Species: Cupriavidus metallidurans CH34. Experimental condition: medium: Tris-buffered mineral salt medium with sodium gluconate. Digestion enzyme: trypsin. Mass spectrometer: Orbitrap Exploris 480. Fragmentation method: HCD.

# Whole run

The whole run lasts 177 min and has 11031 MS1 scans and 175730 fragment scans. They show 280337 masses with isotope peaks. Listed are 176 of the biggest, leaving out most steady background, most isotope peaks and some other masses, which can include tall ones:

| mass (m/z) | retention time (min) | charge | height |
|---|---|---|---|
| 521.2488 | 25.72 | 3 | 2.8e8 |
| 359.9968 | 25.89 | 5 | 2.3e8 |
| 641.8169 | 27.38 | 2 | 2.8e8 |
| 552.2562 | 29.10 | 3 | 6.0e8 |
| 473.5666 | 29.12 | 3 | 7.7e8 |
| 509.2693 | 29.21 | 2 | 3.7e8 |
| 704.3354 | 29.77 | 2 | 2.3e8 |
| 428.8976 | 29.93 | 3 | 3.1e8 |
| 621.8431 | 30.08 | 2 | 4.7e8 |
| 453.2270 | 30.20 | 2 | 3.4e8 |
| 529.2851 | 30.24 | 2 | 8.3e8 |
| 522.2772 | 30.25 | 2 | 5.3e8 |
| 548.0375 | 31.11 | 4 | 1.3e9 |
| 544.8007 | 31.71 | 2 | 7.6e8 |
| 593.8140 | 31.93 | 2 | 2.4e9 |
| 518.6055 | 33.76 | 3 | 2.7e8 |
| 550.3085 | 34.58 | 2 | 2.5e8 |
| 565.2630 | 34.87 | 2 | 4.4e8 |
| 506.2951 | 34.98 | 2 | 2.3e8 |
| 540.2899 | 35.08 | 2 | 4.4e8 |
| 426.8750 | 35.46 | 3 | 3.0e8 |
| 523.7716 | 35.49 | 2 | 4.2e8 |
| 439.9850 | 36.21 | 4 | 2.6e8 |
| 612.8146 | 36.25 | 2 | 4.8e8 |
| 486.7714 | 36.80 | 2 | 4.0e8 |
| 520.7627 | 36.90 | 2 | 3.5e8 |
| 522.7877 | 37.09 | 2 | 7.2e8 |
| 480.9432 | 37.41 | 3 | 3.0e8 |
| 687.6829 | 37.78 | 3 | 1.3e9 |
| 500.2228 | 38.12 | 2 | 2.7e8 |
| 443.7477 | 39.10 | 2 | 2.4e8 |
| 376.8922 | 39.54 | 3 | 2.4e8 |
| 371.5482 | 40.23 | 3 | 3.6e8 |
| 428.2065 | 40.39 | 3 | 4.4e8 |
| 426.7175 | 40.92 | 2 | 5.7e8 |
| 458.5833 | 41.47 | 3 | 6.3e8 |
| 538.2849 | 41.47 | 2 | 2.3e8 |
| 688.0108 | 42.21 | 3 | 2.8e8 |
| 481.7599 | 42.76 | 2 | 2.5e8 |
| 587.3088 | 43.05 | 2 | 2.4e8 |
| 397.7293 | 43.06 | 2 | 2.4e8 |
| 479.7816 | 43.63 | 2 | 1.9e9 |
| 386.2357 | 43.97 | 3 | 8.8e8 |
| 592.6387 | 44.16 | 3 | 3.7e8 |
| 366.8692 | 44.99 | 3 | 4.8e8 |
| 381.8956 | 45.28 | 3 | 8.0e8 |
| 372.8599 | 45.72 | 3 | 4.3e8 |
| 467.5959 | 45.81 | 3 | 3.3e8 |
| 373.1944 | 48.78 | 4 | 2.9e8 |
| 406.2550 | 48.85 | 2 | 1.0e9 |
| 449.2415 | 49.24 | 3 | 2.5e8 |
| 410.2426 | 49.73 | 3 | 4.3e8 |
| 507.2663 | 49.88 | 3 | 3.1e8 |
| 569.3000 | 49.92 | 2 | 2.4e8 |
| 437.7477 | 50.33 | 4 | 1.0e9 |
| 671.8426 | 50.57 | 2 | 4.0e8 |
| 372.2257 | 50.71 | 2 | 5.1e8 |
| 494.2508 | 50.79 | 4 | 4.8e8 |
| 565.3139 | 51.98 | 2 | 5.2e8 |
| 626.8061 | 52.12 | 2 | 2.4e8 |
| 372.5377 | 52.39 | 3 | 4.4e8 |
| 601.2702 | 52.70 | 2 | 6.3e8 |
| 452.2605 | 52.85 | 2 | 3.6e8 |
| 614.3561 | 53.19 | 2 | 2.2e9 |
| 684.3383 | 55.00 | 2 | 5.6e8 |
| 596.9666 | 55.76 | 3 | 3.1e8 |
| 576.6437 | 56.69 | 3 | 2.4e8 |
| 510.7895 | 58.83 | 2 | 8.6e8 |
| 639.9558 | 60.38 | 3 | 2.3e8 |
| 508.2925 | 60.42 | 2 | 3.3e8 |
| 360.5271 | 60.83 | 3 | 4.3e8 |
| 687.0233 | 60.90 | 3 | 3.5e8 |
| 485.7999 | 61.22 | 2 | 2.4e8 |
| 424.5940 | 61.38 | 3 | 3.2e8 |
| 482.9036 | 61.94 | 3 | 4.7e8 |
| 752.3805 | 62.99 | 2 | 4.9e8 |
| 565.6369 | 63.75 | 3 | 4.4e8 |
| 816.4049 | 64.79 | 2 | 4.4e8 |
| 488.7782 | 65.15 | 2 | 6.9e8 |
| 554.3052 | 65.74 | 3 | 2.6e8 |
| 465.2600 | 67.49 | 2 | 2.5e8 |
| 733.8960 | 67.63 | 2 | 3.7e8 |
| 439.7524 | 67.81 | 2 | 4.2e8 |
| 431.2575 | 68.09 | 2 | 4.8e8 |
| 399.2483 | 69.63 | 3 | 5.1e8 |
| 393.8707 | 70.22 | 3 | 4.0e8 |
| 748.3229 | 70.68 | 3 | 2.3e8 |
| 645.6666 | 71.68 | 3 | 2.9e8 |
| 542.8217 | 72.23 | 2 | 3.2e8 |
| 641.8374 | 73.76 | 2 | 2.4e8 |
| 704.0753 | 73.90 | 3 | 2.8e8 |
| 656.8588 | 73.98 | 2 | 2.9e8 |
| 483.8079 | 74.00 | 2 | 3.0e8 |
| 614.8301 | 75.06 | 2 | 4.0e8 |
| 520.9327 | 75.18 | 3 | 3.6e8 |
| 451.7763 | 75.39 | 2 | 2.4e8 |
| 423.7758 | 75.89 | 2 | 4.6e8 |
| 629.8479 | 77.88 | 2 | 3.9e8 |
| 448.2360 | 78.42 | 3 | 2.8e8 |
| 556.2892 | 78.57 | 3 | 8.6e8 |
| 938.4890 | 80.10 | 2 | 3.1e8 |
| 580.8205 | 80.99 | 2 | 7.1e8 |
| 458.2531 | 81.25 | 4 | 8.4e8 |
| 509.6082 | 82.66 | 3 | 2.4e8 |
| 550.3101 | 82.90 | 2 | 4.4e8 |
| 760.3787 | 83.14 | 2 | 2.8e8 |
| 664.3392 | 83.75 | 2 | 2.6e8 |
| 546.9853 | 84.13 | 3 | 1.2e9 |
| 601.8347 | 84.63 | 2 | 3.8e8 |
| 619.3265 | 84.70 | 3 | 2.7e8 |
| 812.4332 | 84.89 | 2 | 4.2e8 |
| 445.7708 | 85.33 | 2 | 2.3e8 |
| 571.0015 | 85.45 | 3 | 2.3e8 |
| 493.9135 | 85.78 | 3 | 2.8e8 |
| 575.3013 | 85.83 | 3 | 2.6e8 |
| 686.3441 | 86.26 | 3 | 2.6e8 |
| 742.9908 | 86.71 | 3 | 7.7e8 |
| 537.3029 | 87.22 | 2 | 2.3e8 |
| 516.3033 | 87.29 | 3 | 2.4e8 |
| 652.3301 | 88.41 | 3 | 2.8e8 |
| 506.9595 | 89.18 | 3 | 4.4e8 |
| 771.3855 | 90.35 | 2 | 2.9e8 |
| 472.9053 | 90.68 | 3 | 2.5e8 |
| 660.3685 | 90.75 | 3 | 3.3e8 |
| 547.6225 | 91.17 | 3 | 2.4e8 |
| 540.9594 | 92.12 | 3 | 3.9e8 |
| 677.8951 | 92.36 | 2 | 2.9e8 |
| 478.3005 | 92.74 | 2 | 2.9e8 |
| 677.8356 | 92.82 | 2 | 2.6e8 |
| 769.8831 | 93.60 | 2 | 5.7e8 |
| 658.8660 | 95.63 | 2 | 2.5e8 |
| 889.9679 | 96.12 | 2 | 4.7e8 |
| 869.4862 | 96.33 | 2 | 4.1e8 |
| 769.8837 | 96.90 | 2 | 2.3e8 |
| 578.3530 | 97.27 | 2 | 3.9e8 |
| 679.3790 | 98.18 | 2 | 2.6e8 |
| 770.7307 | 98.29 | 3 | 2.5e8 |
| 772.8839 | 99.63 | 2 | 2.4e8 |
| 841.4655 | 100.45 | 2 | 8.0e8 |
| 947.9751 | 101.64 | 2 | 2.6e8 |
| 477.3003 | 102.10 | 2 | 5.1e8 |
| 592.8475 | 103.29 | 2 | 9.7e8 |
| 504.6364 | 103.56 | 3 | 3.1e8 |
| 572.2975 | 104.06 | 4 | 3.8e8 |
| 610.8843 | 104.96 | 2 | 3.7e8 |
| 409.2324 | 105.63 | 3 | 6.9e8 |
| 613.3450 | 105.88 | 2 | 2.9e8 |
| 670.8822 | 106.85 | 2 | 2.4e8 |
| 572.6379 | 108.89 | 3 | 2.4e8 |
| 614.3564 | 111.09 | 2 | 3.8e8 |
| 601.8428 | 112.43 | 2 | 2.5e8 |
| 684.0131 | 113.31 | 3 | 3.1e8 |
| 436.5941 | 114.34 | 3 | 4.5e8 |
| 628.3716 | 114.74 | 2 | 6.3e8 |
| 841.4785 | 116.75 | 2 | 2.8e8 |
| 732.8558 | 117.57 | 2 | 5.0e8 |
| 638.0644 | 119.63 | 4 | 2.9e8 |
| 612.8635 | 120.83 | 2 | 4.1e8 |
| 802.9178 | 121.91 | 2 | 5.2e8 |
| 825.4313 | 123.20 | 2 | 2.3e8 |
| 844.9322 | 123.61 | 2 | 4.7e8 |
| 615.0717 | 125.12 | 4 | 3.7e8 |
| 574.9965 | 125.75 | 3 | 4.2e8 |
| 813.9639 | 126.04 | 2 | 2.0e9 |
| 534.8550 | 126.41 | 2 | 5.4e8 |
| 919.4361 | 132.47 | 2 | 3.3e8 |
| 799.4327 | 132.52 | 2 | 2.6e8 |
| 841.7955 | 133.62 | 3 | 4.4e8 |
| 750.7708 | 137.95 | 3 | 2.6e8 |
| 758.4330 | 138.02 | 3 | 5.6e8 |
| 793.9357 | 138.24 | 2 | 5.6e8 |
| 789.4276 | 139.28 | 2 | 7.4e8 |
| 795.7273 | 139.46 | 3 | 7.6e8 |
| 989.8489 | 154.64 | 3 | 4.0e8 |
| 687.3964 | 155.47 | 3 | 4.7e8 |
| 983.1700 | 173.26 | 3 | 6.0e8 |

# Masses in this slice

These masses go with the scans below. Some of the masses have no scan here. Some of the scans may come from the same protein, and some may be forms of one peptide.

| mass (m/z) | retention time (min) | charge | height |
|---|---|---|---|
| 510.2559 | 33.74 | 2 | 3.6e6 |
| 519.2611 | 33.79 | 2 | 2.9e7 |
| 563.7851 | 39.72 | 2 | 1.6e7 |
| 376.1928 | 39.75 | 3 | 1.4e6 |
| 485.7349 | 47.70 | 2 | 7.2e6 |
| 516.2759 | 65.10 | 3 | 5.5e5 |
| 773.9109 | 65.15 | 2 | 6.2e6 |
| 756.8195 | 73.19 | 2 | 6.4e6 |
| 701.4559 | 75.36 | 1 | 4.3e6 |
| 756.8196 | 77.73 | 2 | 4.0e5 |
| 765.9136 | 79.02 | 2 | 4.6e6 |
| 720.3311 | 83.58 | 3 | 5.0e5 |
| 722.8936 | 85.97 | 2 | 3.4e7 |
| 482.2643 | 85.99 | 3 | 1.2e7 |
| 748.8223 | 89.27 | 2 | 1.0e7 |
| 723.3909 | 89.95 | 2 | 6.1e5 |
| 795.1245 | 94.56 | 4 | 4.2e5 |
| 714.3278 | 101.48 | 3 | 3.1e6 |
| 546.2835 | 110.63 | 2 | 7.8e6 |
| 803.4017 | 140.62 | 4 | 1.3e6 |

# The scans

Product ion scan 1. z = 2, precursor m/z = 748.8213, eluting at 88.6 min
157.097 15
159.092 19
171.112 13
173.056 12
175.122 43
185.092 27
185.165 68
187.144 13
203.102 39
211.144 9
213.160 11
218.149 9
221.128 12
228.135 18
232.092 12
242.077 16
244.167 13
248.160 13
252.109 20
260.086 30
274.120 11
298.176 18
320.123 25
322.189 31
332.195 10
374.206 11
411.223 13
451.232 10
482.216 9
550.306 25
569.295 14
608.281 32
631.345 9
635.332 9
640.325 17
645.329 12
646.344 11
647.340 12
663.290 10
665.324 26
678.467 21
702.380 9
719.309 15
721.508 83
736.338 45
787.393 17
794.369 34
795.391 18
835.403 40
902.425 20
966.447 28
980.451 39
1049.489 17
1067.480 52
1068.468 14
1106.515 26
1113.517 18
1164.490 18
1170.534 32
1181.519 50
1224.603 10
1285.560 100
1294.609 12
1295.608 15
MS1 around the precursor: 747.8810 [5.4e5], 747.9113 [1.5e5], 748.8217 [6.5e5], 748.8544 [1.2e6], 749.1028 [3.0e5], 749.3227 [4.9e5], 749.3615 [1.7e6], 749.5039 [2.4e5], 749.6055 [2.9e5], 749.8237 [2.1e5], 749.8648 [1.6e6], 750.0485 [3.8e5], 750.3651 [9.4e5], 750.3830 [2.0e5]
Fragment assignments:
y2	248.16
y3	411.22
y5	569.30
y6	640.33
y7	787.39
y8	902.43
y9	1049.49
y10	1106.52
b2	173.06
b3	260.09
b3-H2O	242.08
a3	232.09
Proposed peptides: {"DGSMGFDFAGTYTK": 0.90}
From: Activator of Hsp90 ATPase homologue 1/2-like C-terminal domain-containing protein (Rmet_5065, Q1LD49)
Likely co-fragmented peptide: TTINSWEDVEFR [z=2] - b2 203.10, y2 322.19, y3 451.23, y5 665.32, y6 794.37, y7 980.45, y8 1067.48, y9 1181.52, y10 1294.61

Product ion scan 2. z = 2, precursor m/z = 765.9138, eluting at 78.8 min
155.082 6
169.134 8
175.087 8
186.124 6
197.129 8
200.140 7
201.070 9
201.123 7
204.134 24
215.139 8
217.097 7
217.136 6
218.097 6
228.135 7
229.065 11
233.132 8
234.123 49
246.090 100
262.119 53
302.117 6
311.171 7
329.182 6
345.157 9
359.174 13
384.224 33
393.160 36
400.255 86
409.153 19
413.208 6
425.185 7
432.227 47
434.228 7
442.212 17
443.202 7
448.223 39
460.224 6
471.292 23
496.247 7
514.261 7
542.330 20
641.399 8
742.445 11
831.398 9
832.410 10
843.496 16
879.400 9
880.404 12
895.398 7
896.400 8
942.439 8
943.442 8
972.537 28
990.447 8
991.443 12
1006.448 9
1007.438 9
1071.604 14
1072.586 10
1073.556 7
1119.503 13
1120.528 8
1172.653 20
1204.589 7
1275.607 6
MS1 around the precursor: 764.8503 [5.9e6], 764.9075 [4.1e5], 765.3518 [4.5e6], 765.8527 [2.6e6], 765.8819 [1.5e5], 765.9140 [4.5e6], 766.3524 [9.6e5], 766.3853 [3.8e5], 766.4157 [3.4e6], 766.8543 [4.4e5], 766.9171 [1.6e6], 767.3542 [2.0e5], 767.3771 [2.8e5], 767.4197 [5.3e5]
Fragment assignments:
y2	204.13
y4	400.26
y5	471.29
y6	542.33
y7	641.40
y8	742.45
y9	843.50
y10	972.54
y11	1071.60
y12	1172.65
b2	246.09
b3	359.17
b4	460.22
y2-H2O	186.12
b2-NH3	229.07
b4-H2O	442.21
a2	218.10
a4	432.23
int(PV-CO)	169.13
int(PV)	197.13
int(NI-CO)	200.14
int(TV)	201.12
int(IT)	215.14
int(NI)	228.14
int(NIT-H2O)	311.17
int(NIT)	329.18
Proposed peptides: {"MNITVETTVAAPVGK": 0.99}
From: Activator of Hsp90 ATPase homologue 1/2-like C-terminal domain-containing protein (Rmet_5065, Q1LD49)

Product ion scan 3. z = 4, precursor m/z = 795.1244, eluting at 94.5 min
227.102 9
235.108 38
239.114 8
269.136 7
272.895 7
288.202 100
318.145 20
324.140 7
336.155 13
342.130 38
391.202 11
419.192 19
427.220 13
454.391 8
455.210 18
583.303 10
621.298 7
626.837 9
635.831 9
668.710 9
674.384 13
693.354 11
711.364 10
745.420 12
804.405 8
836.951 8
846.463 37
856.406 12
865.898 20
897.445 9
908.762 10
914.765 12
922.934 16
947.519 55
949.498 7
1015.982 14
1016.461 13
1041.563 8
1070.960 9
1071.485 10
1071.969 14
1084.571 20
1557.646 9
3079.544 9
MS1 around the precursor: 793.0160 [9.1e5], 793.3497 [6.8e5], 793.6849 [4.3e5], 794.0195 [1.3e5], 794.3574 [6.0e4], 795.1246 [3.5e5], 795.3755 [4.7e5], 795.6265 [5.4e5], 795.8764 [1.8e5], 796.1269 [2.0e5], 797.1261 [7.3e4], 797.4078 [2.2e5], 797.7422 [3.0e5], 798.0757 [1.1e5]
Fragment assignments:
y2	288.20
y6	674.38
y7	745.42
y8	846.46
y9	947.52
y10	1084.57
y11^2	635.83
y12^2	693.35
y17^2	922.93
y18^2	1015.98
b2	235.11
b3	336.16
y11-H2O^2	626.84
y16-H2O^2	856.41
y19-NH3^2	1071.49
b3-H2O	318.15
b4-H2O	419.19
int(PE)	227.10
int(HT)	239.11
int(PED)	342.13
int(PEDIKQ)	711.36
Proposed peptides: {"AYTTPEDIKQWN[+0.9840]AASDDWHTTAATVDLR": 0.90}
From: Activator of Hsp90 ATPase homologue 1/2-like C-terminal domain-containing protein (Rmet_5065, Q1LD49)

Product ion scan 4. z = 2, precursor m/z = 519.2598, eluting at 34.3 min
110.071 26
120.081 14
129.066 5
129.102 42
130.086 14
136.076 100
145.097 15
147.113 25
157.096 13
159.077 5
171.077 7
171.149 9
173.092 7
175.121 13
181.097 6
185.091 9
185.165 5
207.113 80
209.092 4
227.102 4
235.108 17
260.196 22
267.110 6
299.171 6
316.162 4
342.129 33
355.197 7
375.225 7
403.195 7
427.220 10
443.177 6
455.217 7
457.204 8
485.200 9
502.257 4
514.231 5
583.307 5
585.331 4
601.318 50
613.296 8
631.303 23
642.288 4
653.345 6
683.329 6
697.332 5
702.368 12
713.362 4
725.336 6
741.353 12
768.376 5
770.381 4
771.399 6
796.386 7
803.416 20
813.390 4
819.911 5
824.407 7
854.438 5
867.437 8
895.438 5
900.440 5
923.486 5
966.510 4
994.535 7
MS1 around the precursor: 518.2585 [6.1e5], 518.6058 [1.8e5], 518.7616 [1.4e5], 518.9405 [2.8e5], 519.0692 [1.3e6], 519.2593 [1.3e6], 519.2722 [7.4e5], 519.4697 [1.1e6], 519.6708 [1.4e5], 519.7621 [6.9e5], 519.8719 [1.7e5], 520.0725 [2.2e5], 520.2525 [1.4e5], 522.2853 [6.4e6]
Fragment assignments:
y1	147.11
y2	260.20
y3	375.23
y5	601.32
y6	702.37
y7	803.42
b2	235.11
y1-H2O	129.10
y1-NH3	130.09
y5-H2O	583.31
a2	207.11
int(PE-H2O)	209.09
int(PE)	227.10
int(PED)	342.13
int(TPED)	443.18
int(PEDI)	455.22
imm Y	136.08
Proposed peptides: {"AYTTPEDIK": 0.99}
From: Activator of Hsp90 ATPase homologue 1/2-like C-terminal domain-containing protein (Rmet_5065, Q1LD49)

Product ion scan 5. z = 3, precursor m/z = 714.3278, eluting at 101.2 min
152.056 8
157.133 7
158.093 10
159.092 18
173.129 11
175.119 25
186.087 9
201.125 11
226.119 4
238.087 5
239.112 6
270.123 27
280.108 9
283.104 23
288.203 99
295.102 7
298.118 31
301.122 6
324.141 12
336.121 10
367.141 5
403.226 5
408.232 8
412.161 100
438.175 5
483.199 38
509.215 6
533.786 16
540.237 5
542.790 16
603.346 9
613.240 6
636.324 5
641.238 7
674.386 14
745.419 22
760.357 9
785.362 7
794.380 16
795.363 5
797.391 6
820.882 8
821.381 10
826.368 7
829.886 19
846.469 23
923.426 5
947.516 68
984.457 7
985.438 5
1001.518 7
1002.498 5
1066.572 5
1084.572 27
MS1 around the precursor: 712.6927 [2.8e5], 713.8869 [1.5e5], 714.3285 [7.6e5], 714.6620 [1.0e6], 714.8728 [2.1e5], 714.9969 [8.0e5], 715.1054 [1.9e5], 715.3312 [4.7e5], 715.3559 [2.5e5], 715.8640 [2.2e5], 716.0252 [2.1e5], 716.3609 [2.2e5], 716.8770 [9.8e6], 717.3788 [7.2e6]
Compared with scan 3, this peptide measures about 1036.51 Da lighter. The peaks in common include that scan's y2, y6, y7, y8, y9 and y10.
Fragment assignments:
y1	175.12
y2	288.20
y3	403.23
y5	603.35
y6	674.39
y7	745.42
y8	846.47
y9	947.52
y10	1084.57
y10^2	542.79
y14^2	794.38
y15^2	829.89
b2	298.12
b3	412.16
b4	483.20
y1-NH3	158.09
y10-H2O	1066.57
y10-H2O^2	533.79
y14-H2O^2	785.36
y15-H2O^2	820.88
y15-NH3^2	821.38
b2-H2O	280.11
a2	270.12
int(TV-CO)	173.13
int(NA)	186.09
int(TV)	201.13
int(HT)	239.11
imm W	159.09
Proposed peptides: {"[-17.0265]-QWNAASDDWHTTAATVDLR": 0.99}
From: Activator of Hsp90 ATPase homologue 1/2-like C-terminal domain-containing protein (Rmet_5065, Q1LD49)

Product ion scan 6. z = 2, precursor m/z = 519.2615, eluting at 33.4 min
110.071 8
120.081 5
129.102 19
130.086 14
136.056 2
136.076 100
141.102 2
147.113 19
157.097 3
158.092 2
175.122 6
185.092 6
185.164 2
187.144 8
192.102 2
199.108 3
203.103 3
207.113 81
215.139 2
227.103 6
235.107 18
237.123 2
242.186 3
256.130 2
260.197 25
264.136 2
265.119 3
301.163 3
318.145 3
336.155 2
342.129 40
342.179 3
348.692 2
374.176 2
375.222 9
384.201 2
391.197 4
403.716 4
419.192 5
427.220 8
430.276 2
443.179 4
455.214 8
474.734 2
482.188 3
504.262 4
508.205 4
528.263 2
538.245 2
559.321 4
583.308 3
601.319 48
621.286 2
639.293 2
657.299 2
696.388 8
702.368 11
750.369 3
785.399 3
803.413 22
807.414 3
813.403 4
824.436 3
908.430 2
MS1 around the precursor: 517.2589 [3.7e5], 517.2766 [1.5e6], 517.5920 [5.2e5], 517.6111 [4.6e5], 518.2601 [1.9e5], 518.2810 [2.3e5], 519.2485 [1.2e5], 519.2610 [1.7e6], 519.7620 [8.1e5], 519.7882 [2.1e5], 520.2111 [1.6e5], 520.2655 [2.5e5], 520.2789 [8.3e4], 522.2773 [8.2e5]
Same precursor as scan 4. Shared peaks include scan 4's b2, y1, y2, y3, y5, y6 and y7.
Fragment assignments:
y1	147.11
y2	260.20
y3	375.22
y4	504.26
y5	601.32
y5^2	301.16
y6	702.37
y7	803.41
b2	235.11
b3	336.16
y1-H2O	129.10
y1-NH3	130.09
y2-H2O	242.19
y5-H2O	583.31
y7-H2O	785.40
y8-H2O^2	474.73
b3-H2O	318.15
b4-H2O	419.19
a2	207.11
int(TT-H2O)	185.09
int(TP)	199.11
int(TT)	203.10
int(PE)	227.10
int(YT-CO)	237.12
int(YT)	265.12
int(PED)	342.13
int(TPED)	443.18
int(PEDI)	455.21
imm Y	136.08
Proposed peptides: {"AYTTPEDIK": 0.99}
From: Activator of Hsp90 ATPase homologue 1/2-like C-terminal domain-containing protein (Rmet_5065, Q1LD49)

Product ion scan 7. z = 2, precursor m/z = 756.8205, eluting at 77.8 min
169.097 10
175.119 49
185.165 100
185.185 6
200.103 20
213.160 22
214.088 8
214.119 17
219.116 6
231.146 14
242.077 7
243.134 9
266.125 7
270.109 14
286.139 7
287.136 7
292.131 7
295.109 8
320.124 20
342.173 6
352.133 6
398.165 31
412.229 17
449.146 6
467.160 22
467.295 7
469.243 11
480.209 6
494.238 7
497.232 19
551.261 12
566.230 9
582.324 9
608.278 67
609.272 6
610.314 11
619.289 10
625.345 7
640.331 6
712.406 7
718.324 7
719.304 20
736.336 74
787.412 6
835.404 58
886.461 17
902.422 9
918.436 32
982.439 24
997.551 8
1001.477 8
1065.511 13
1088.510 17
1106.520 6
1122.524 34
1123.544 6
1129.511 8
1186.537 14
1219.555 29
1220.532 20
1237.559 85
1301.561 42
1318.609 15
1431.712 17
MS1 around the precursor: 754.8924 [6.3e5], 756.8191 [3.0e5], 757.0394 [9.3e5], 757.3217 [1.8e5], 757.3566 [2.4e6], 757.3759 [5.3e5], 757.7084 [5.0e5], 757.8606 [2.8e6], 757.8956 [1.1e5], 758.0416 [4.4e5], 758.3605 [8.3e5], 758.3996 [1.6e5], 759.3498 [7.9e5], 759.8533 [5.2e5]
Compared with scan 1, this peptide measures about 16.00 Da heavier. Shared peaks include scan 1's y6, y8 and y10.
Fragment assignments:
y6	640.33
y7	787.41
y8	902.42
y10	1106.52
y10-H2O	1088.51
b3-H2O	242.08
Proposed peptides: {"DGSM[+15.9949]GFDFAGTYTK": 0.90}
From: Activator of Hsp90 ATPase homologue 1/2-like C-terminal domain-containing protein (Rmet_5065, Q1LD49)

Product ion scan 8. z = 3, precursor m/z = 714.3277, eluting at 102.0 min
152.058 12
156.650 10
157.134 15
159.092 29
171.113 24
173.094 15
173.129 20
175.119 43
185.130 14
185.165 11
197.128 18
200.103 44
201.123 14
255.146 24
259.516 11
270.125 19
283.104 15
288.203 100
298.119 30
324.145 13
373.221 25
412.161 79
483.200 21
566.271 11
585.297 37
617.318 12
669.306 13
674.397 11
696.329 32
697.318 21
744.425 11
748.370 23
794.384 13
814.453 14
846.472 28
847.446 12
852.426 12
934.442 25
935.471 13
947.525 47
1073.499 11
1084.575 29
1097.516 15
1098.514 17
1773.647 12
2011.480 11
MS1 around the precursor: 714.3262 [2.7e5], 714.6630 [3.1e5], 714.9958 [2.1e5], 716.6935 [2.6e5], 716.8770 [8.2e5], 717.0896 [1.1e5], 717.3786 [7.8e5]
Same precursor as scan 5. The peaks in common include scan 5's b3, b4, y1, y2, y8, y9, y10 and y14^2.
Fragment assignments:
y1	175.12
y2	288.20
y7^2	373.22
y8	846.47
y9	947.53
y10	1084.58
y14^2	794.38
b2	298.12
b3	412.16
b4	483.20
a2	270.13
int(TA)	173.09
int(TV-CO)	173.13
int(TV)	201.12
int(WH)	324.15
imm W	159.09
Proposed peptides: {"[-17.0265]-QWNAASDDWHTTAATVDLR": 0.99}
From: Activator of Hsp90 ATPase homologue 1/2-like C-terminal domain-containing protein (Rmet_5065, Q1LD49)

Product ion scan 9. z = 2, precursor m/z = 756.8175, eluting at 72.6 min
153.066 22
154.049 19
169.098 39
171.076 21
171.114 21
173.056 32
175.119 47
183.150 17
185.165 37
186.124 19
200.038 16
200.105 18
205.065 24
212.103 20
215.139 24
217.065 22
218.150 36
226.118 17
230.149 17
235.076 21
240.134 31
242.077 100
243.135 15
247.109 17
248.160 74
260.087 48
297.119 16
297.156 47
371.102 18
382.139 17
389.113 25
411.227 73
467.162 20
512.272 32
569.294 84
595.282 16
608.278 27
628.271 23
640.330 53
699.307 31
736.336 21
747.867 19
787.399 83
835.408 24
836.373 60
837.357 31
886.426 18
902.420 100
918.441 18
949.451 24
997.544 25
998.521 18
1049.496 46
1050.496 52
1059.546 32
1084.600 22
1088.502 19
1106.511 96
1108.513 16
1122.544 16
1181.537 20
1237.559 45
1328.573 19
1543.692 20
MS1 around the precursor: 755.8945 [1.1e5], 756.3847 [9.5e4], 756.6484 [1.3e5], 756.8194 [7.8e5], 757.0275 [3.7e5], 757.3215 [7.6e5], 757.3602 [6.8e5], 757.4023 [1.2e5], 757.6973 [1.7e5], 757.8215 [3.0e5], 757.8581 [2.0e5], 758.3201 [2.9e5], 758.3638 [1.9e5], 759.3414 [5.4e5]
Same precursor as scan 7, but 5 min earlier. Shared peaks include that scan's y6, y7, y8 and y10.
Fragment assignments:
y2	248.16
y3	411.23
y4	512.27
y5	569.29
y6	640.33
y7	787.40
y8	902.42
y9	1049.50
y10	1106.51
y13^2	699.31
b2	173.06
b3	260.09
y2-H2O	230.15
y10-H2O	1088.50
b3-H2O	242.08
b4-H2O	389.11
int(M[+15.9949]G)	205.07
int(SM[+15.9949]-H2O)	217.07
int(SM[+15.9949])	235.08
int(M[+15.9949]GFD)	467.16
y9 iso1	1050.50
Proposed peptides: {"DGSM[+15.9949]GFDFAGTYTK": 0.99}
From: Activator of Hsp90 ATPase homologue 1/2-like C-terminal domain-containing protein (Rmet_5065, Q1LD49)

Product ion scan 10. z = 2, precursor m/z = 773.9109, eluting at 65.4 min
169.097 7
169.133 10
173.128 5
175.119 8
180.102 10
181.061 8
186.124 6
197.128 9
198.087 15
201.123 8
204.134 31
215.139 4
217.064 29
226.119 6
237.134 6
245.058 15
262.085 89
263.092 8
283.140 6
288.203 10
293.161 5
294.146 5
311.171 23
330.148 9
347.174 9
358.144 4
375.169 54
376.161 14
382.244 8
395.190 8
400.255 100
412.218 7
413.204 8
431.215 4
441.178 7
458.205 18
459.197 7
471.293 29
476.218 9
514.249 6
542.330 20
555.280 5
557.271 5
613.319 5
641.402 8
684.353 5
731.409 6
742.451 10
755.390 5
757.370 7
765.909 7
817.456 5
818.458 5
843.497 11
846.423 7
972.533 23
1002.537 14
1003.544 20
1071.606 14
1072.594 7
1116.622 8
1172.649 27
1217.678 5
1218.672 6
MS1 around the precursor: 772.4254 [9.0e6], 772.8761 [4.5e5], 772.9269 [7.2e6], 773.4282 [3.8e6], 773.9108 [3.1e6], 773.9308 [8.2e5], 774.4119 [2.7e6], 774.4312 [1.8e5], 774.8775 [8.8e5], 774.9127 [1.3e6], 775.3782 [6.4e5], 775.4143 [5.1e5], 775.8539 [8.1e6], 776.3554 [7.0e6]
Compared with scan 2, this peptide measures about 15.99 Da heavier. Recurring here: scan 2's y5, y6, y7, y8, y9, y10, y11 and y12. Moved by the same mass: that scan's b2 to 262.09, b3 to 375.17, b4 to 476.22.
Fragment assignments:
y2	204.13
y4	400.26
y5	471.29
y6	542.33
y7	641.40
y8	742.45
y9	843.50
y10	972.53
y11	1071.61
y12	1172.65
b2	262.09
b3	375.17
b4	476.22
y2-H2O	186.12
y4-H2O	382.24
b2-CH4SO	198.09
b2-NH3	245.06
b3-CH4SO	311.17
b3-NH3	358.14
b4-CH4SO	412.22
b4-H2O	458.21
b4-NH3	459.20
b5-H2O	557.27
a3	347.17
int(AP)	169.10
int(PV-CO)	169.13
int(TV-CO)	173.13
int(PV)	197.13
int(TV)	201.12
int(IT)	215.14
int(TVET)	431.22
Proposed peptides: {"M[+15.9949]NITVETTVAAPVGK": 0.99}
From: Activator of Hsp90 ATPase homologue 1/2-like C-terminal domain-containing protein (Rmet_5065, Q1LD49)

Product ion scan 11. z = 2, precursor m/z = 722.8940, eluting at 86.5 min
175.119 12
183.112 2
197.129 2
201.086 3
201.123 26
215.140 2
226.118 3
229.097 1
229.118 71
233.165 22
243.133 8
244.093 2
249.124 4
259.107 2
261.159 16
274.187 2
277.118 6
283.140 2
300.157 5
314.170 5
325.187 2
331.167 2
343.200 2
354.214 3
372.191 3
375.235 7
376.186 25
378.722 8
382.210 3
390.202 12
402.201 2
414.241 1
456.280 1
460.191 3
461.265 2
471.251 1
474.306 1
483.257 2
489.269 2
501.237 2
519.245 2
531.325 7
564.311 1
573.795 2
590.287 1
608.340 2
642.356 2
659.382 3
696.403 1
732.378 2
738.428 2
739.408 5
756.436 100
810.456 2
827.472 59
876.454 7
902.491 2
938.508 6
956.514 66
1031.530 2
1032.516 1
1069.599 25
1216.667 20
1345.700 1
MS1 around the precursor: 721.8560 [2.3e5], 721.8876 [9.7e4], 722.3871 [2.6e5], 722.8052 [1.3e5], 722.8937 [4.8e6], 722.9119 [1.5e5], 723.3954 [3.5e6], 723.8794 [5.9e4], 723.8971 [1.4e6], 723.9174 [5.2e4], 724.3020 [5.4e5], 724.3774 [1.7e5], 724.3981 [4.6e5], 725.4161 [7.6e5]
Fragment assignments:
y1	175.12
y2	274.19
y3	375.24
y4	474.31
y5	531.33
y6	659.38
y7	756.44
y7^2	378.72
y8	827.47
y8^2	414.24
y9	956.51
y10	1069.60
y11	1216.67
y12	1345.70
b2	229.12
b3	376.19
b4	489.27
y6-NH3	642.36
y7-H2O	738.43
y7-NH3	739.41
y9-H2O	938.51
a2	201.12
int(EA)	201.09
int(LE-CO)	215.14
int(PQ)	226.12
int(FL-CO)	233.17
int(LE)	243.13
int(EF-CO)	249.12
int(EF-H2O)	259.11
int(FL)	261.16
int(EF)	277.12
int(PQG)	283.14
int(LEA)	314.17
int(EFL-H2O)	372.19
int(PQGV)	382.21
int(EFL)	390.20
int(PQGVT)	483.26
int(EFLE)	519.25
Proposed peptides: {"VEFLEAPQGVTVR": 0.99}
From: Activator of Hsp90 ATPase homologue 1/2-like C-terminal domain-containing protein (Rmet_5065, Q1LD49)

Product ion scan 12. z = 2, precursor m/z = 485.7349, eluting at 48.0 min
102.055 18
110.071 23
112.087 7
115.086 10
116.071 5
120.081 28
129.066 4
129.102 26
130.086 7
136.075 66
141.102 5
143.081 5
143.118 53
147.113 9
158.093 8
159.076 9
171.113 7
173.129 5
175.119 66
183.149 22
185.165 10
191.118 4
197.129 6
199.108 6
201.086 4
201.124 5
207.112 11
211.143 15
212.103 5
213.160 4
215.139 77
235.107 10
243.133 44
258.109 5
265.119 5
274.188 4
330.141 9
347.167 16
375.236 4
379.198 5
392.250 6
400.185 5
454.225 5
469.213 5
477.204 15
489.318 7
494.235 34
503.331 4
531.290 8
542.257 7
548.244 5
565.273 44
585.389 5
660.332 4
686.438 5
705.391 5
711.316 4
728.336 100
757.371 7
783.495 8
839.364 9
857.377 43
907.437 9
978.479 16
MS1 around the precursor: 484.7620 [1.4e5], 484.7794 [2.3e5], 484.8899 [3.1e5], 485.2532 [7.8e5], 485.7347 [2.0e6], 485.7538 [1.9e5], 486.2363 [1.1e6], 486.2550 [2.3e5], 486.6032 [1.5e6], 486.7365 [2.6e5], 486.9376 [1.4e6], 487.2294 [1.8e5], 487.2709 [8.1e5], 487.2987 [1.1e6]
Fragment assignments:
y1	175.12
y3	347.17
y4	494.24
y5	565.27
y6	728.34
y7	857.38
b2	243.13
y1-NH3	158.09
y3-NH3	330.14
y4-NH3	477.20
y5-NH3	548.24
y7-H2O	839.36
a2	215.14
int(YA-CO)	207.11
int(YA)	235.11
imm E	102.06
imm R-NH3	112.09
imm F	120.08
imm Y	136.08
Proposed peptides: {"IEYAFGDR": 0.99}
From: Activator of Hsp90 ATPase homologue 1/2-like C-terminal domain-containing protein (Rmet_5065, Q1LD49)

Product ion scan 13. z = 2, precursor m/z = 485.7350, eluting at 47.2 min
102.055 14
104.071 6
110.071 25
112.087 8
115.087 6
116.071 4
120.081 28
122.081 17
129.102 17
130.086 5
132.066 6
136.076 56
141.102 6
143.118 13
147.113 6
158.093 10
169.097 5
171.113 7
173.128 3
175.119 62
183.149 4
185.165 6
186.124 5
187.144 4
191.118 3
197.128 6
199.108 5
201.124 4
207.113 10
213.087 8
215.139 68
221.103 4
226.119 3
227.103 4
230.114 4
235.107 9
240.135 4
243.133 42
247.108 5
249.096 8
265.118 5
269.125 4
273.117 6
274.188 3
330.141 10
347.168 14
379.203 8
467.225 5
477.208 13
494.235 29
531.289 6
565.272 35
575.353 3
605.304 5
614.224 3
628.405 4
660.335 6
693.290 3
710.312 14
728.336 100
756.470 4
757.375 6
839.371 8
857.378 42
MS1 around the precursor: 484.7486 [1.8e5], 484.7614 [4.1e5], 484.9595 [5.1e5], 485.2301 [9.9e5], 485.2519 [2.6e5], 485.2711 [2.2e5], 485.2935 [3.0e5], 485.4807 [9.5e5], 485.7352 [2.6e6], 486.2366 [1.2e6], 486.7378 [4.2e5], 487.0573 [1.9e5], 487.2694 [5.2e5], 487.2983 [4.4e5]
The same precursor as scan 12. Recurring here: that scan's b2, y1, y3, y4, y5, y6 and y7.
Fragment assignments:
y1	175.12
y3	347.17
y4	494.24
y5	565.27
y6	728.34
y7	857.38
b2	243.13
y1-NH3	158.09
y2-NH3	273.12
y3-NH3	330.14
y4-NH3	477.21
y7-H2O	839.37
a2	215.14
int(YA-CO)	207.11
int(YA)	235.11
imm E	102.06
imm R-NH3	112.09
imm F	120.08
imm Y	136.08
Proposed peptides: {"IEYAFGDR": 0.99}
From: Activator of Hsp90 ATPase homologue 1/2-like C-terminal domain-containing protein (Rmet_5065, Q1LD49)

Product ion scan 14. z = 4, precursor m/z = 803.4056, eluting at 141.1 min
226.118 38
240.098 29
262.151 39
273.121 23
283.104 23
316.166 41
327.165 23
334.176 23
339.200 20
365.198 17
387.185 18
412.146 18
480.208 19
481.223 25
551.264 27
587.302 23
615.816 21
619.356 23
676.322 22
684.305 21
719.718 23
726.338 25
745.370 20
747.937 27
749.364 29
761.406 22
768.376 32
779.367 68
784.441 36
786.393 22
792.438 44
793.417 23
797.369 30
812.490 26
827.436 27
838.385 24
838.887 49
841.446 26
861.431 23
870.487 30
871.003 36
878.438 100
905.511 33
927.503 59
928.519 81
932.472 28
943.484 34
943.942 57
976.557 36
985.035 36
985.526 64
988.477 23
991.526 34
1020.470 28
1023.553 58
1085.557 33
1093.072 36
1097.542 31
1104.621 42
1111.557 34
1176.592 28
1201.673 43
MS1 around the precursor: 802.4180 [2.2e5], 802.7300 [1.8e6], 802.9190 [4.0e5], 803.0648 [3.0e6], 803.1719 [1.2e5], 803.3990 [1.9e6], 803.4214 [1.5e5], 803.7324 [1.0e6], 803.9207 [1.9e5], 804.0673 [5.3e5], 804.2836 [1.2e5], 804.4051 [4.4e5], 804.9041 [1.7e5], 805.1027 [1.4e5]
Fragment assignments:
y6	792.44
y7	905.51
y8	976.56
y9	1104.62
y18^2	1093.07
b3	334.18
b3-H2O	316.17
Proposed peptides: {"VSFVAETEYPVEQQQQGWQAILNN[+0.9840]FKR": 0.30, "VSFVAETEYPVEQQQQGWQAILN[+0.9840]NFKR": 0.25}
Same sequence; the site is what is uncertain.
From: Activator of Hsp90 ATPase homologue 1/2-like C-terminal domain-containing protein (Rmet_5065, Q1LD49), if the peptide is right

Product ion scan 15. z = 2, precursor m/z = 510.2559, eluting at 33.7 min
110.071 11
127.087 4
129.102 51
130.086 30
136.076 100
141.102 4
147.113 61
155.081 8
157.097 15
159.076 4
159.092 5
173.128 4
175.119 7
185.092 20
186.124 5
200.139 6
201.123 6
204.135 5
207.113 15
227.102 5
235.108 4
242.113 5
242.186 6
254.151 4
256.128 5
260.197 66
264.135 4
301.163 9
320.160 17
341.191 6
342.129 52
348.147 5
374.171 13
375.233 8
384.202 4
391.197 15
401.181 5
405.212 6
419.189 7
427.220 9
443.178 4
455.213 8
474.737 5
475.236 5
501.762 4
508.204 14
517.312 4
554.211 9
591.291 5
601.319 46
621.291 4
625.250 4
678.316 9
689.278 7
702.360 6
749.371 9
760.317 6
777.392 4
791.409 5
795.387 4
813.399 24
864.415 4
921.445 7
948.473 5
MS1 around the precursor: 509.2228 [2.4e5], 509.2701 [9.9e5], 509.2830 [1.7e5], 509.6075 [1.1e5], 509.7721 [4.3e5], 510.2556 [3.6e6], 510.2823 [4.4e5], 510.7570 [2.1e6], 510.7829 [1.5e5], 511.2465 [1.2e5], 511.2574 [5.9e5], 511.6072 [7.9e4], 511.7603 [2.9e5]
Relative to scan 4, this peptide measures about 18.01 Da lighter. Recurring here: that scan's b2, y1, y2, y5 and y6.
Fragment assignments:
y1	147.11
y2	260.20
y5	601.32
y5^2	301.16
y6	702.36
y8	948.47
y8^2	474.74
b2	235.11
b4	419.19
b7	760.32
y1-H2O	129.10
y1-NH3	130.09
y2-H2O	242.19
y7-H2O^2	384.20
b4-H2O	401.18
a2	207.11
a4	391.20
int(T[-18.0106]T-CO)	157.10
int(T[-18.0106]T)	185.09
int(PE)	227.10
int(PED)	342.13
int(TPED)	443.18
int(PEDI)	455.21
imm Y	136.08
y8^2 iso1	475.24
Proposed peptides: {"AYT[-18.0106]TPEDIK": 0.85, "AYTT[-18.0106]PEDIK": 0.05}
Same sequence; the site is what is uncertain.
From: Activator of Hsp90 ATPase homologue 1/2-like C-terminal domain-containing protein (Rmet_5065, Q1LD49)

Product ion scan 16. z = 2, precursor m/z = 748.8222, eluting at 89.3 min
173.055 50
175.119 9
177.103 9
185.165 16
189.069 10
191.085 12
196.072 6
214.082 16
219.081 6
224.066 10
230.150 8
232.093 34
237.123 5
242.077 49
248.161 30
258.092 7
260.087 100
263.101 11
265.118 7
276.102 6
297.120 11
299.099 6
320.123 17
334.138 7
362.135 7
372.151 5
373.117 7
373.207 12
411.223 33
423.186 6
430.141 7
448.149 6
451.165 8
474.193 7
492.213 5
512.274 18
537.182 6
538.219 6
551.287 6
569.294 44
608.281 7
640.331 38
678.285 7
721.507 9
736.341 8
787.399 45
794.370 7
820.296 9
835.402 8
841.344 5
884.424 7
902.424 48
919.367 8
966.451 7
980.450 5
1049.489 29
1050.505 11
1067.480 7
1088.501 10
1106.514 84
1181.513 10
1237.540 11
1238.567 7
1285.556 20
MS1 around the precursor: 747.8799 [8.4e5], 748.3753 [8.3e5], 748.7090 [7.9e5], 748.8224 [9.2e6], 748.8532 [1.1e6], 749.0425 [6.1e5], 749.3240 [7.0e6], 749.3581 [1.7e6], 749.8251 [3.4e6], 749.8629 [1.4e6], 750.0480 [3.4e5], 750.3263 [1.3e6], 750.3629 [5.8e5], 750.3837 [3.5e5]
Same precursor as scan 1. The peaks in common include that scan's y2, y3, y5, y6, y7, y8, y9 and y10.
Fragment assignments:
y2	248.16
y3	411.22
y4	512.27
y5	569.29
y6	640.33
y7	787.40
y8	902.42
y9	1049.49
y10	1106.51
b2	173.06
b3	260.09
b5	448.15
y2-H2O	230.15
y5-H2O	551.29
y8-H2O	884.42
y10-H2O	1088.50
b3-H2O	242.08
b4-H2O	373.12
b5-H2O	430.14
a3	232.09
int(MG)	189.07
int(SM-CO)	191.09
int(SM)	219.08
int(TY-CO)	237.12
int(GSM-H2O)	258.09
int(FD)	263.10
int(TY)	265.12
int(GSM)	276.10
int(GFD)	320.12
int(DFA)	334.14
int(GTYT)	423.19
int(MGFD)	451.17
Proposed peptides: {"DGSMGFDFAGTYTK": 0.99}
From: Activator of Hsp90 ATPase homologue 1/2-like C-terminal domain-containing protein (Rmet_5065, Q1LD49)
Likely co-fragmented peptide: TTINSWEDVEFR [z=2] - y1 175.12, y6 794.37, y7 980.45, y8 1067.48, y9 1181.51

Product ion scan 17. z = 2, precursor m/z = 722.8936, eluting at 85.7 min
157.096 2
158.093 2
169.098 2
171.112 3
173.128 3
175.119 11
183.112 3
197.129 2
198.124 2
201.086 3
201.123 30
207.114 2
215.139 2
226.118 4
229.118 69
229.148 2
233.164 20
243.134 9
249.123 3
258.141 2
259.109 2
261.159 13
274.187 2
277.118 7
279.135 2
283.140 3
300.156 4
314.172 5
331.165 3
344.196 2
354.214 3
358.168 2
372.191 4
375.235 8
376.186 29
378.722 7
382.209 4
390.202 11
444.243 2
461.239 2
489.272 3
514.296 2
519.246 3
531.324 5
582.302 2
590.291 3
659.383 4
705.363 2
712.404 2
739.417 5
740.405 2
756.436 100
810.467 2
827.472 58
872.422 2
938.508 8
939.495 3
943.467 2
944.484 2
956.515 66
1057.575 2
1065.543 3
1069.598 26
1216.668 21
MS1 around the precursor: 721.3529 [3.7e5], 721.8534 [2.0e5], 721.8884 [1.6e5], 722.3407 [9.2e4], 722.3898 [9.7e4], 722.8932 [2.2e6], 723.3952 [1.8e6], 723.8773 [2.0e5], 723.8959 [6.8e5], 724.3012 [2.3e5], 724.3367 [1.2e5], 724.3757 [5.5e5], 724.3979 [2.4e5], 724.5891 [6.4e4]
Same precursor as scan 11. The peaks in common include scan 11's y5, y6, y7, y7^2, y8, y9, y10 and y11.
Fragment assignments:
y1	175.12
y2	274.19
y3	375.24
y5	531.32
y6	659.38
y7	756.44
y7^2	378.72
y8	827.47
y9	956.52
y10	1069.60
y11	1216.67
b2	229.12
b3	376.19
b4	489.27
y1-NH3	158.09
y5-NH3	514.30
y9-H2O	938.51
y9-NH3	939.50
a2	201.12
int(GV)	157.10
int(AP)	169.10
int(PQ-CO)	198.12
int(EA)	201.09
int(LE-CO)	215.14
int(PQ)	226.12
int(FL-CO)	233.16
int(LE)	243.13
int(EF-CO)	249.12
int(EF-H2O)	259.11
int(FL)	261.16
int(EF)	277.12
int(PQG)	283.14
int(LEA)	314.17
int(EFL-H2O)	372.19
int(PQGV)	382.21
int(EFL)	390.20
int(FLEA)	461.24
int(EFLE)	519.25
Proposed peptides: {"VEFLEAPQGVTVR": 0.99}
From: Activator of Hsp90 ATPase homologue 1/2-like C-terminal domain-containing protein (Rmet_5065, Q1LD49)

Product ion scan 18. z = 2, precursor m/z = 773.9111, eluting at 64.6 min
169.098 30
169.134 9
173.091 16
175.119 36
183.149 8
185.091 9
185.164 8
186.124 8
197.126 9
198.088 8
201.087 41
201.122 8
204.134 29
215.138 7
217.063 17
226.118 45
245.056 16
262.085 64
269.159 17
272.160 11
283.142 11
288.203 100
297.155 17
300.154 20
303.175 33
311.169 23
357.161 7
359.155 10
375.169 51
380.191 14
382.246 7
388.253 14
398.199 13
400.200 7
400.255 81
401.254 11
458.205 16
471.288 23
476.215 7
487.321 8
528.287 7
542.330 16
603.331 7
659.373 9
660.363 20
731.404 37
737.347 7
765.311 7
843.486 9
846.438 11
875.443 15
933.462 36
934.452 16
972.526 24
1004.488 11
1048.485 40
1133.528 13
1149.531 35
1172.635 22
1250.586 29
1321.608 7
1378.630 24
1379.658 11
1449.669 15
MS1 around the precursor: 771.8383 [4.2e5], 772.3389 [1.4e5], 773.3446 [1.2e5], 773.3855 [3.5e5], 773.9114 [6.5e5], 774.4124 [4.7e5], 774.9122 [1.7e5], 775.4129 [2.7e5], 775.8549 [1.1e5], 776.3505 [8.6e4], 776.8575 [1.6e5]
Same precursor as scan 10. The peaks in common include scan 10's b4, y2, y4, y5, y6, y9, y10 and y12.
Fragment assignments:
y2	204.13
y4	400.26
y5	471.29
y6	542.33
y9	843.49
y10	972.53
y12	1172.64
b2	262.09
b3	375.17
b4	476.22
y2-H2O	186.12
y4-H2O	382.25
b2-CH4SO	198.09
b2-NH3	245.06
b3-CH4SO	311.17
b3-H2O	357.16
b4-H2O	458.21
int(TVA)	272.16
Proposed peptides: {"M[+15.9949]NITVETTVAAPVGK": 0.99}
From: Activator of Hsp90 ATPase homologue 1/2-like C-terminal domain-containing protein (Rmet_5065, Q1LD49)
Likely co-fragmented peptide: AEVLEESEGDVAGIK [z=2] - b2 201.09, b3 300.15, y4 388.25, y5 487.32, y7 659.37, y9 875.44, y10 1004.49, y11 1133.53

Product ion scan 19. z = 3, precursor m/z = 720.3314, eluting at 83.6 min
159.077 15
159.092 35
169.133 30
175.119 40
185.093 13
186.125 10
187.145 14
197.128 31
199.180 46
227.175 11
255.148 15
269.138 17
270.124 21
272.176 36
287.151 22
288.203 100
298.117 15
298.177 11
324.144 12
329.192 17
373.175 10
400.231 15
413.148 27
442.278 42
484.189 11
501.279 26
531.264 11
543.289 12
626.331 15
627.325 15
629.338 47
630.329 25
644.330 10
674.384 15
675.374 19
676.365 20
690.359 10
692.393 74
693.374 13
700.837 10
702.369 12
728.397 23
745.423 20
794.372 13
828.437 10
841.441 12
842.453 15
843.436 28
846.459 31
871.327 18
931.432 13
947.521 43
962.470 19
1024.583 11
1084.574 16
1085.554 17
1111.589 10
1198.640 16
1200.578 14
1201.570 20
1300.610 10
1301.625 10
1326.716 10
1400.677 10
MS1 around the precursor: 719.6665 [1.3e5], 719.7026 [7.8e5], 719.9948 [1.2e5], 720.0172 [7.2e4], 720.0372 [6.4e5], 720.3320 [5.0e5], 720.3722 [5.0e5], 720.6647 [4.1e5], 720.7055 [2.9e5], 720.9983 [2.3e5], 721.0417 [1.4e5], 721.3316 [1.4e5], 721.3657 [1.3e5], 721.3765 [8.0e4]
Relative to scan 3, the neutral mass is about 1018.50 Da lighter. Shared peaks include that scan's y2, y6, y7, y8, y9 and y10.
Fragment assignments:
y1	175.12
y2	288.20
y6	674.38
y7	745.42
y8	846.46
y9	947.52
y10	1084.57
y14^2	794.37
y7-NH3	728.40
y11-NH3^2	627.33
b2-NH3	298.12
b3-NH3	413.15
b4-NH3	484.19
b8-H2O	871.33
a2	287.15
imm W	159.09
Proposed peptides: {"QWN[+0.9840]AASDDWHTTAATVDLR": 0.85}
From: Activator of Hsp90 ATPase homologue 1/2-like C-terminal domain-containing protein (Rmet_5065, Q1LD49)

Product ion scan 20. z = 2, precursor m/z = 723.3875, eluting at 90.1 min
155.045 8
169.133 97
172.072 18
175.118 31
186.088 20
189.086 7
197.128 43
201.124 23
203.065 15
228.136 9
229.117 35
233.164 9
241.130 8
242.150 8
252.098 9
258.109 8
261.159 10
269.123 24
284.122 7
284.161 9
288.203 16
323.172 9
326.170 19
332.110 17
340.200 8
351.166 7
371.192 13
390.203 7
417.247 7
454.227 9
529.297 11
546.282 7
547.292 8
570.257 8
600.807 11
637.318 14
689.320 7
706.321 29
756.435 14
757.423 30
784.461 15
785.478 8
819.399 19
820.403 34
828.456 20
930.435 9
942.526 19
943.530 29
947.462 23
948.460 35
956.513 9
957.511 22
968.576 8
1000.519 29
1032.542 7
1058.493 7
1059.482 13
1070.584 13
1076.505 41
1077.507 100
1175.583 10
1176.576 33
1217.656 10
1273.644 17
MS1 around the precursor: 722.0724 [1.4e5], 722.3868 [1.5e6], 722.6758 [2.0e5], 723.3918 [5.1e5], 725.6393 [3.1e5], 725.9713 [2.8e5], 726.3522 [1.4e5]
Against scan 11, the neutral mass is about 0.99 Da heavier. Recurring here: that scan's b2 and y1. Moved by the same mass: scan 11's y7 to 757.42, y8 to 828.46, y9 to 957.51, y10 to 1070.58, y11 to 1217.66.
Fragment assignments:
y1	175.12
y7	757.42
y8	828.46
y9	957.51
y10	1070.58
y11	1217.66
b2	229.12
y11-NH3^2	600.81
a2	201.12
Proposed peptides: {"VEFLEAPQ[+0.9840]GVTVR": 0.90}
From: Activator of Hsp90 ATPase homologue 1/2-like C-terminal domain-containing protein (Rmet_5065, Q1LD49)

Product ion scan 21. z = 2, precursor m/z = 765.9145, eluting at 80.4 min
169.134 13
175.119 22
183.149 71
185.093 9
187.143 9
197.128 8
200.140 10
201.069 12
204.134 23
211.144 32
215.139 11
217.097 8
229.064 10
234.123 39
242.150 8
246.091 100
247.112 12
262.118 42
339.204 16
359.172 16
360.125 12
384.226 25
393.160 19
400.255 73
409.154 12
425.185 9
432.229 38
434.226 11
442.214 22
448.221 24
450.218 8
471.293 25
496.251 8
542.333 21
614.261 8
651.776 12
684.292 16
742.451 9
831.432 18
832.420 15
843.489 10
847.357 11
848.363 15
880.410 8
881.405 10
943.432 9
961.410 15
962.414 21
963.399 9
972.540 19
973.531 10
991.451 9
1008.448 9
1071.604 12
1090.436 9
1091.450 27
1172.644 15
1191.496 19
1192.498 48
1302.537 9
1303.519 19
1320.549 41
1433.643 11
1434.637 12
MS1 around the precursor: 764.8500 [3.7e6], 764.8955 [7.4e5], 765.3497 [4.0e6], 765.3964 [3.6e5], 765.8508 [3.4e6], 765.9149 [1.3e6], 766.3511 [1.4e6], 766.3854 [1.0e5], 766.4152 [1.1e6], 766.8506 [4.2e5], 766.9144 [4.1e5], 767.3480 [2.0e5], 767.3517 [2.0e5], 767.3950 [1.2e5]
The same precursor as scan 2, but 2 min later. The peaks in common include scan 2's y4, y5, y6, y8, y9, y10, y11 and y12.
Fragment assignments:
y2	204.13
y4	400.26
y5	471.29
y6	542.33
y8	742.45
y9	843.49
y10	972.54
y11	1071.60
y12	1172.64
b2	246.09
b3	359.17
b2-NH3	229.06
b4-H2O	442.21
int(VAA)	242.15
int(VAAP)	339.20
Proposed peptides: {"MNITVETTVAAPVGK": 0.99}
From: Activator of Hsp90 ATPase homologue 1/2-like C-terminal domain-containing protein (Rmet_5065, Q1LD49)

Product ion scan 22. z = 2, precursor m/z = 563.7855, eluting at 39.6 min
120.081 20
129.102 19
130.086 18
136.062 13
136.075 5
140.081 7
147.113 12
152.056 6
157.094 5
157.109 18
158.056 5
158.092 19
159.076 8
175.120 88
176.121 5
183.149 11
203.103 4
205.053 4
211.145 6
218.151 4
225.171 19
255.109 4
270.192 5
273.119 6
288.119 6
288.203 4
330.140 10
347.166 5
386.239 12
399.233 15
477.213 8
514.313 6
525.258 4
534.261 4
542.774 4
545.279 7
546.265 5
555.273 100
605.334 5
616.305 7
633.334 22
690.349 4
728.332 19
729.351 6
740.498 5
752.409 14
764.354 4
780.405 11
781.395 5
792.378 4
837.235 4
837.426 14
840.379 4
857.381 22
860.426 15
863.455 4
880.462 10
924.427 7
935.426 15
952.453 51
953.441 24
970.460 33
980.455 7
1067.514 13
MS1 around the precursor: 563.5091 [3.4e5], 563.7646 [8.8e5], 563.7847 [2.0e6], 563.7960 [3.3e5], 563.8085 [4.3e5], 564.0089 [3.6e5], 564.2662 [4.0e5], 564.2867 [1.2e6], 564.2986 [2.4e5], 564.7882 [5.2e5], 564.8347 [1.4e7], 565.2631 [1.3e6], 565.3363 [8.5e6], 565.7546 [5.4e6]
Compared with scan 13, the neutral mass is about 156.10 Da heavier. Recurring here: scan 13's y1, y3, y6 and y7. Moved by the same mass: that scan's b2 to 399.23 (b3 here).
Fragment assignments:
y1	175.12
y3	347.17
y6	728.33
y7	857.38
y8	970.46
b2	270.19
b3	399.23
b5	633.33
b6	780.41
b7	837.43
b8	952.45
y1-H2O	157.11
y1-NH3	158.09
y2-NH3	273.12
y3-NH3	330.14
y4-NH3	477.21
y8-NH3	953.44
b4-NH3	545.28
b5-NH3	616.31
b8-NH3	935.43
a6	752.41
precursor-NH3^2	555.27
imm F	120.08
imm Y	136.08
y1 iso1	176.12
Proposed peptides: {"RIEYAFGDR": 0.99}
From: Activator of Hsp90 ATPase homologue 1/2-like C-terminal domain-containing protein (Rmet_5065, Q1LD49)

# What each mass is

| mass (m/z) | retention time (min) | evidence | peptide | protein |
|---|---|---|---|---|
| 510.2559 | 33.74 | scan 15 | AYT[-18.0106]TPEDIK (site uncertain) | Activator of Hsp90 ATPase homologue 1/2-like C-terminal domain-containing protein (Q1LD49) |
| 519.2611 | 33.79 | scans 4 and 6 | AYTTPEDIK | Activator of Hsp90 ATPase homologue 1/2-like C-terminal domain-containing protein (Q1LD49) |
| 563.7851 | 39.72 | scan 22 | RIEYAFGDR | Activator of Hsp90 ATPase homologue 1/2-like C-terminal domain-containing protein (Q1LD49) |
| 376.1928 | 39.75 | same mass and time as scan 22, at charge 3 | RIEYAFGDR | Activator of Hsp90 ATPase homologue 1/2-like C-terminal domain-containing protein (Q1LD49) |
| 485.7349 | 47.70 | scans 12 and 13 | IEYAFGDR | Activator of Hsp90 ATPase homologue 1/2-like C-terminal domain-containing protein (Q1LD49) |
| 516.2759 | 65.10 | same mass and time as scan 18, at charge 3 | M[+15.9949]NITVETTVAAPVGK | Activator of Hsp90 ATPase homologue 1/2-like C-terminal domain-containing protein (Q1LD49) |
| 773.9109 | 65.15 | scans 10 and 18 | M[+15.9949]NITVETTVAAPVGK | Activator of Hsp90 ATPase homologue 1/2-like C-terminal domain-containing protein (Q1LD49) |
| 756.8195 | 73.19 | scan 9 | DGSM[+15.9949]GFDFAGTYTK | Activator of Hsp90 ATPase homologue 1/2-like C-terminal domain-containing protein (Q1LD49) |
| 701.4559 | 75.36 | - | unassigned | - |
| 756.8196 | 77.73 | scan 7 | DGSM[+15.9949]GFDFAGTYTK | Activator of Hsp90 ATPase homologue 1/2-like C-terminal domain-containing protein (Q1LD49) |
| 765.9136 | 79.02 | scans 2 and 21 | MNITVETTVAAPVGK | Activator of Hsp90 ATPase homologue 1/2-like C-terminal domain-containing protein (Q1LD49) |
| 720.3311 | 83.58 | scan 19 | QWN[+0.9840]AASDDWHTTAATVDLR | Activator of Hsp90 ATPase homologue 1/2-like C-terminal domain-containing protein (Q1LD49) |
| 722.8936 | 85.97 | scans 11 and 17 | VEFLEAPQGVTVR | Activator of Hsp90 ATPase homologue 1/2-like C-terminal domain-containing protein (Q1LD49) |
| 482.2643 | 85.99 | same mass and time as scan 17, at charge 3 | VEFLEAPQGVTVR | Activator of Hsp90 ATPase homologue 1/2-like C-terminal domain-containing protein (Q1LD49) |
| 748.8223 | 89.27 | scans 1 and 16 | DGSMGFDFAGTYTK | Activator of Hsp90 ATPase homologue 1/2-like C-terminal domain-containing protein (Q1LD49) |
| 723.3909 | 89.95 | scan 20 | VEFLEAPQ[+0.9840]GVTVR | Activator of Hsp90 ATPase homologue 1/2-like C-terminal domain-containing protein (Q1LD49) |
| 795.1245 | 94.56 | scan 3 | AYTTPEDIKQWN[+0.9840]AASDDWHTTAATVDLR | Activator of Hsp90 ATPase homologue 1/2-like C-terminal domain-containing protein (Q1LD49) |
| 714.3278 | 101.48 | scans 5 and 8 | [-17.0265]-QWNAASDDWHTTAATVDLR | Activator of Hsp90 ATPase homologue 1/2-like C-terminal domain-containing protein (Q1LD49) |
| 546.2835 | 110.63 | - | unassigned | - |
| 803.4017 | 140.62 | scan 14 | VSFVAETEYPVEQQQQGWQAILNN[+0.9840]FKR (only a guess) | Activator of Hsp90 ATPase homologue 1/2-like C-terminal domain-containing protein (Q1LD49), if the peptide is right |

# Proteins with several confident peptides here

- Scans 1, 2, 3, 4, 5, 6, 7, 8, 9, 10, 11, 12, 13, 15, 16, 17, 18, 19, 20, 21 and 22: 8 peptides of Activator of Hsp90 ATPase homologue 1/2-like C-terminal domain-containing protein (Rmet_5065, Q1LD49). These scans cover residues 1-15, 19-46, 59-72, 78-86 and 90-102 of its 134 residues. Scan 14 may belong here too.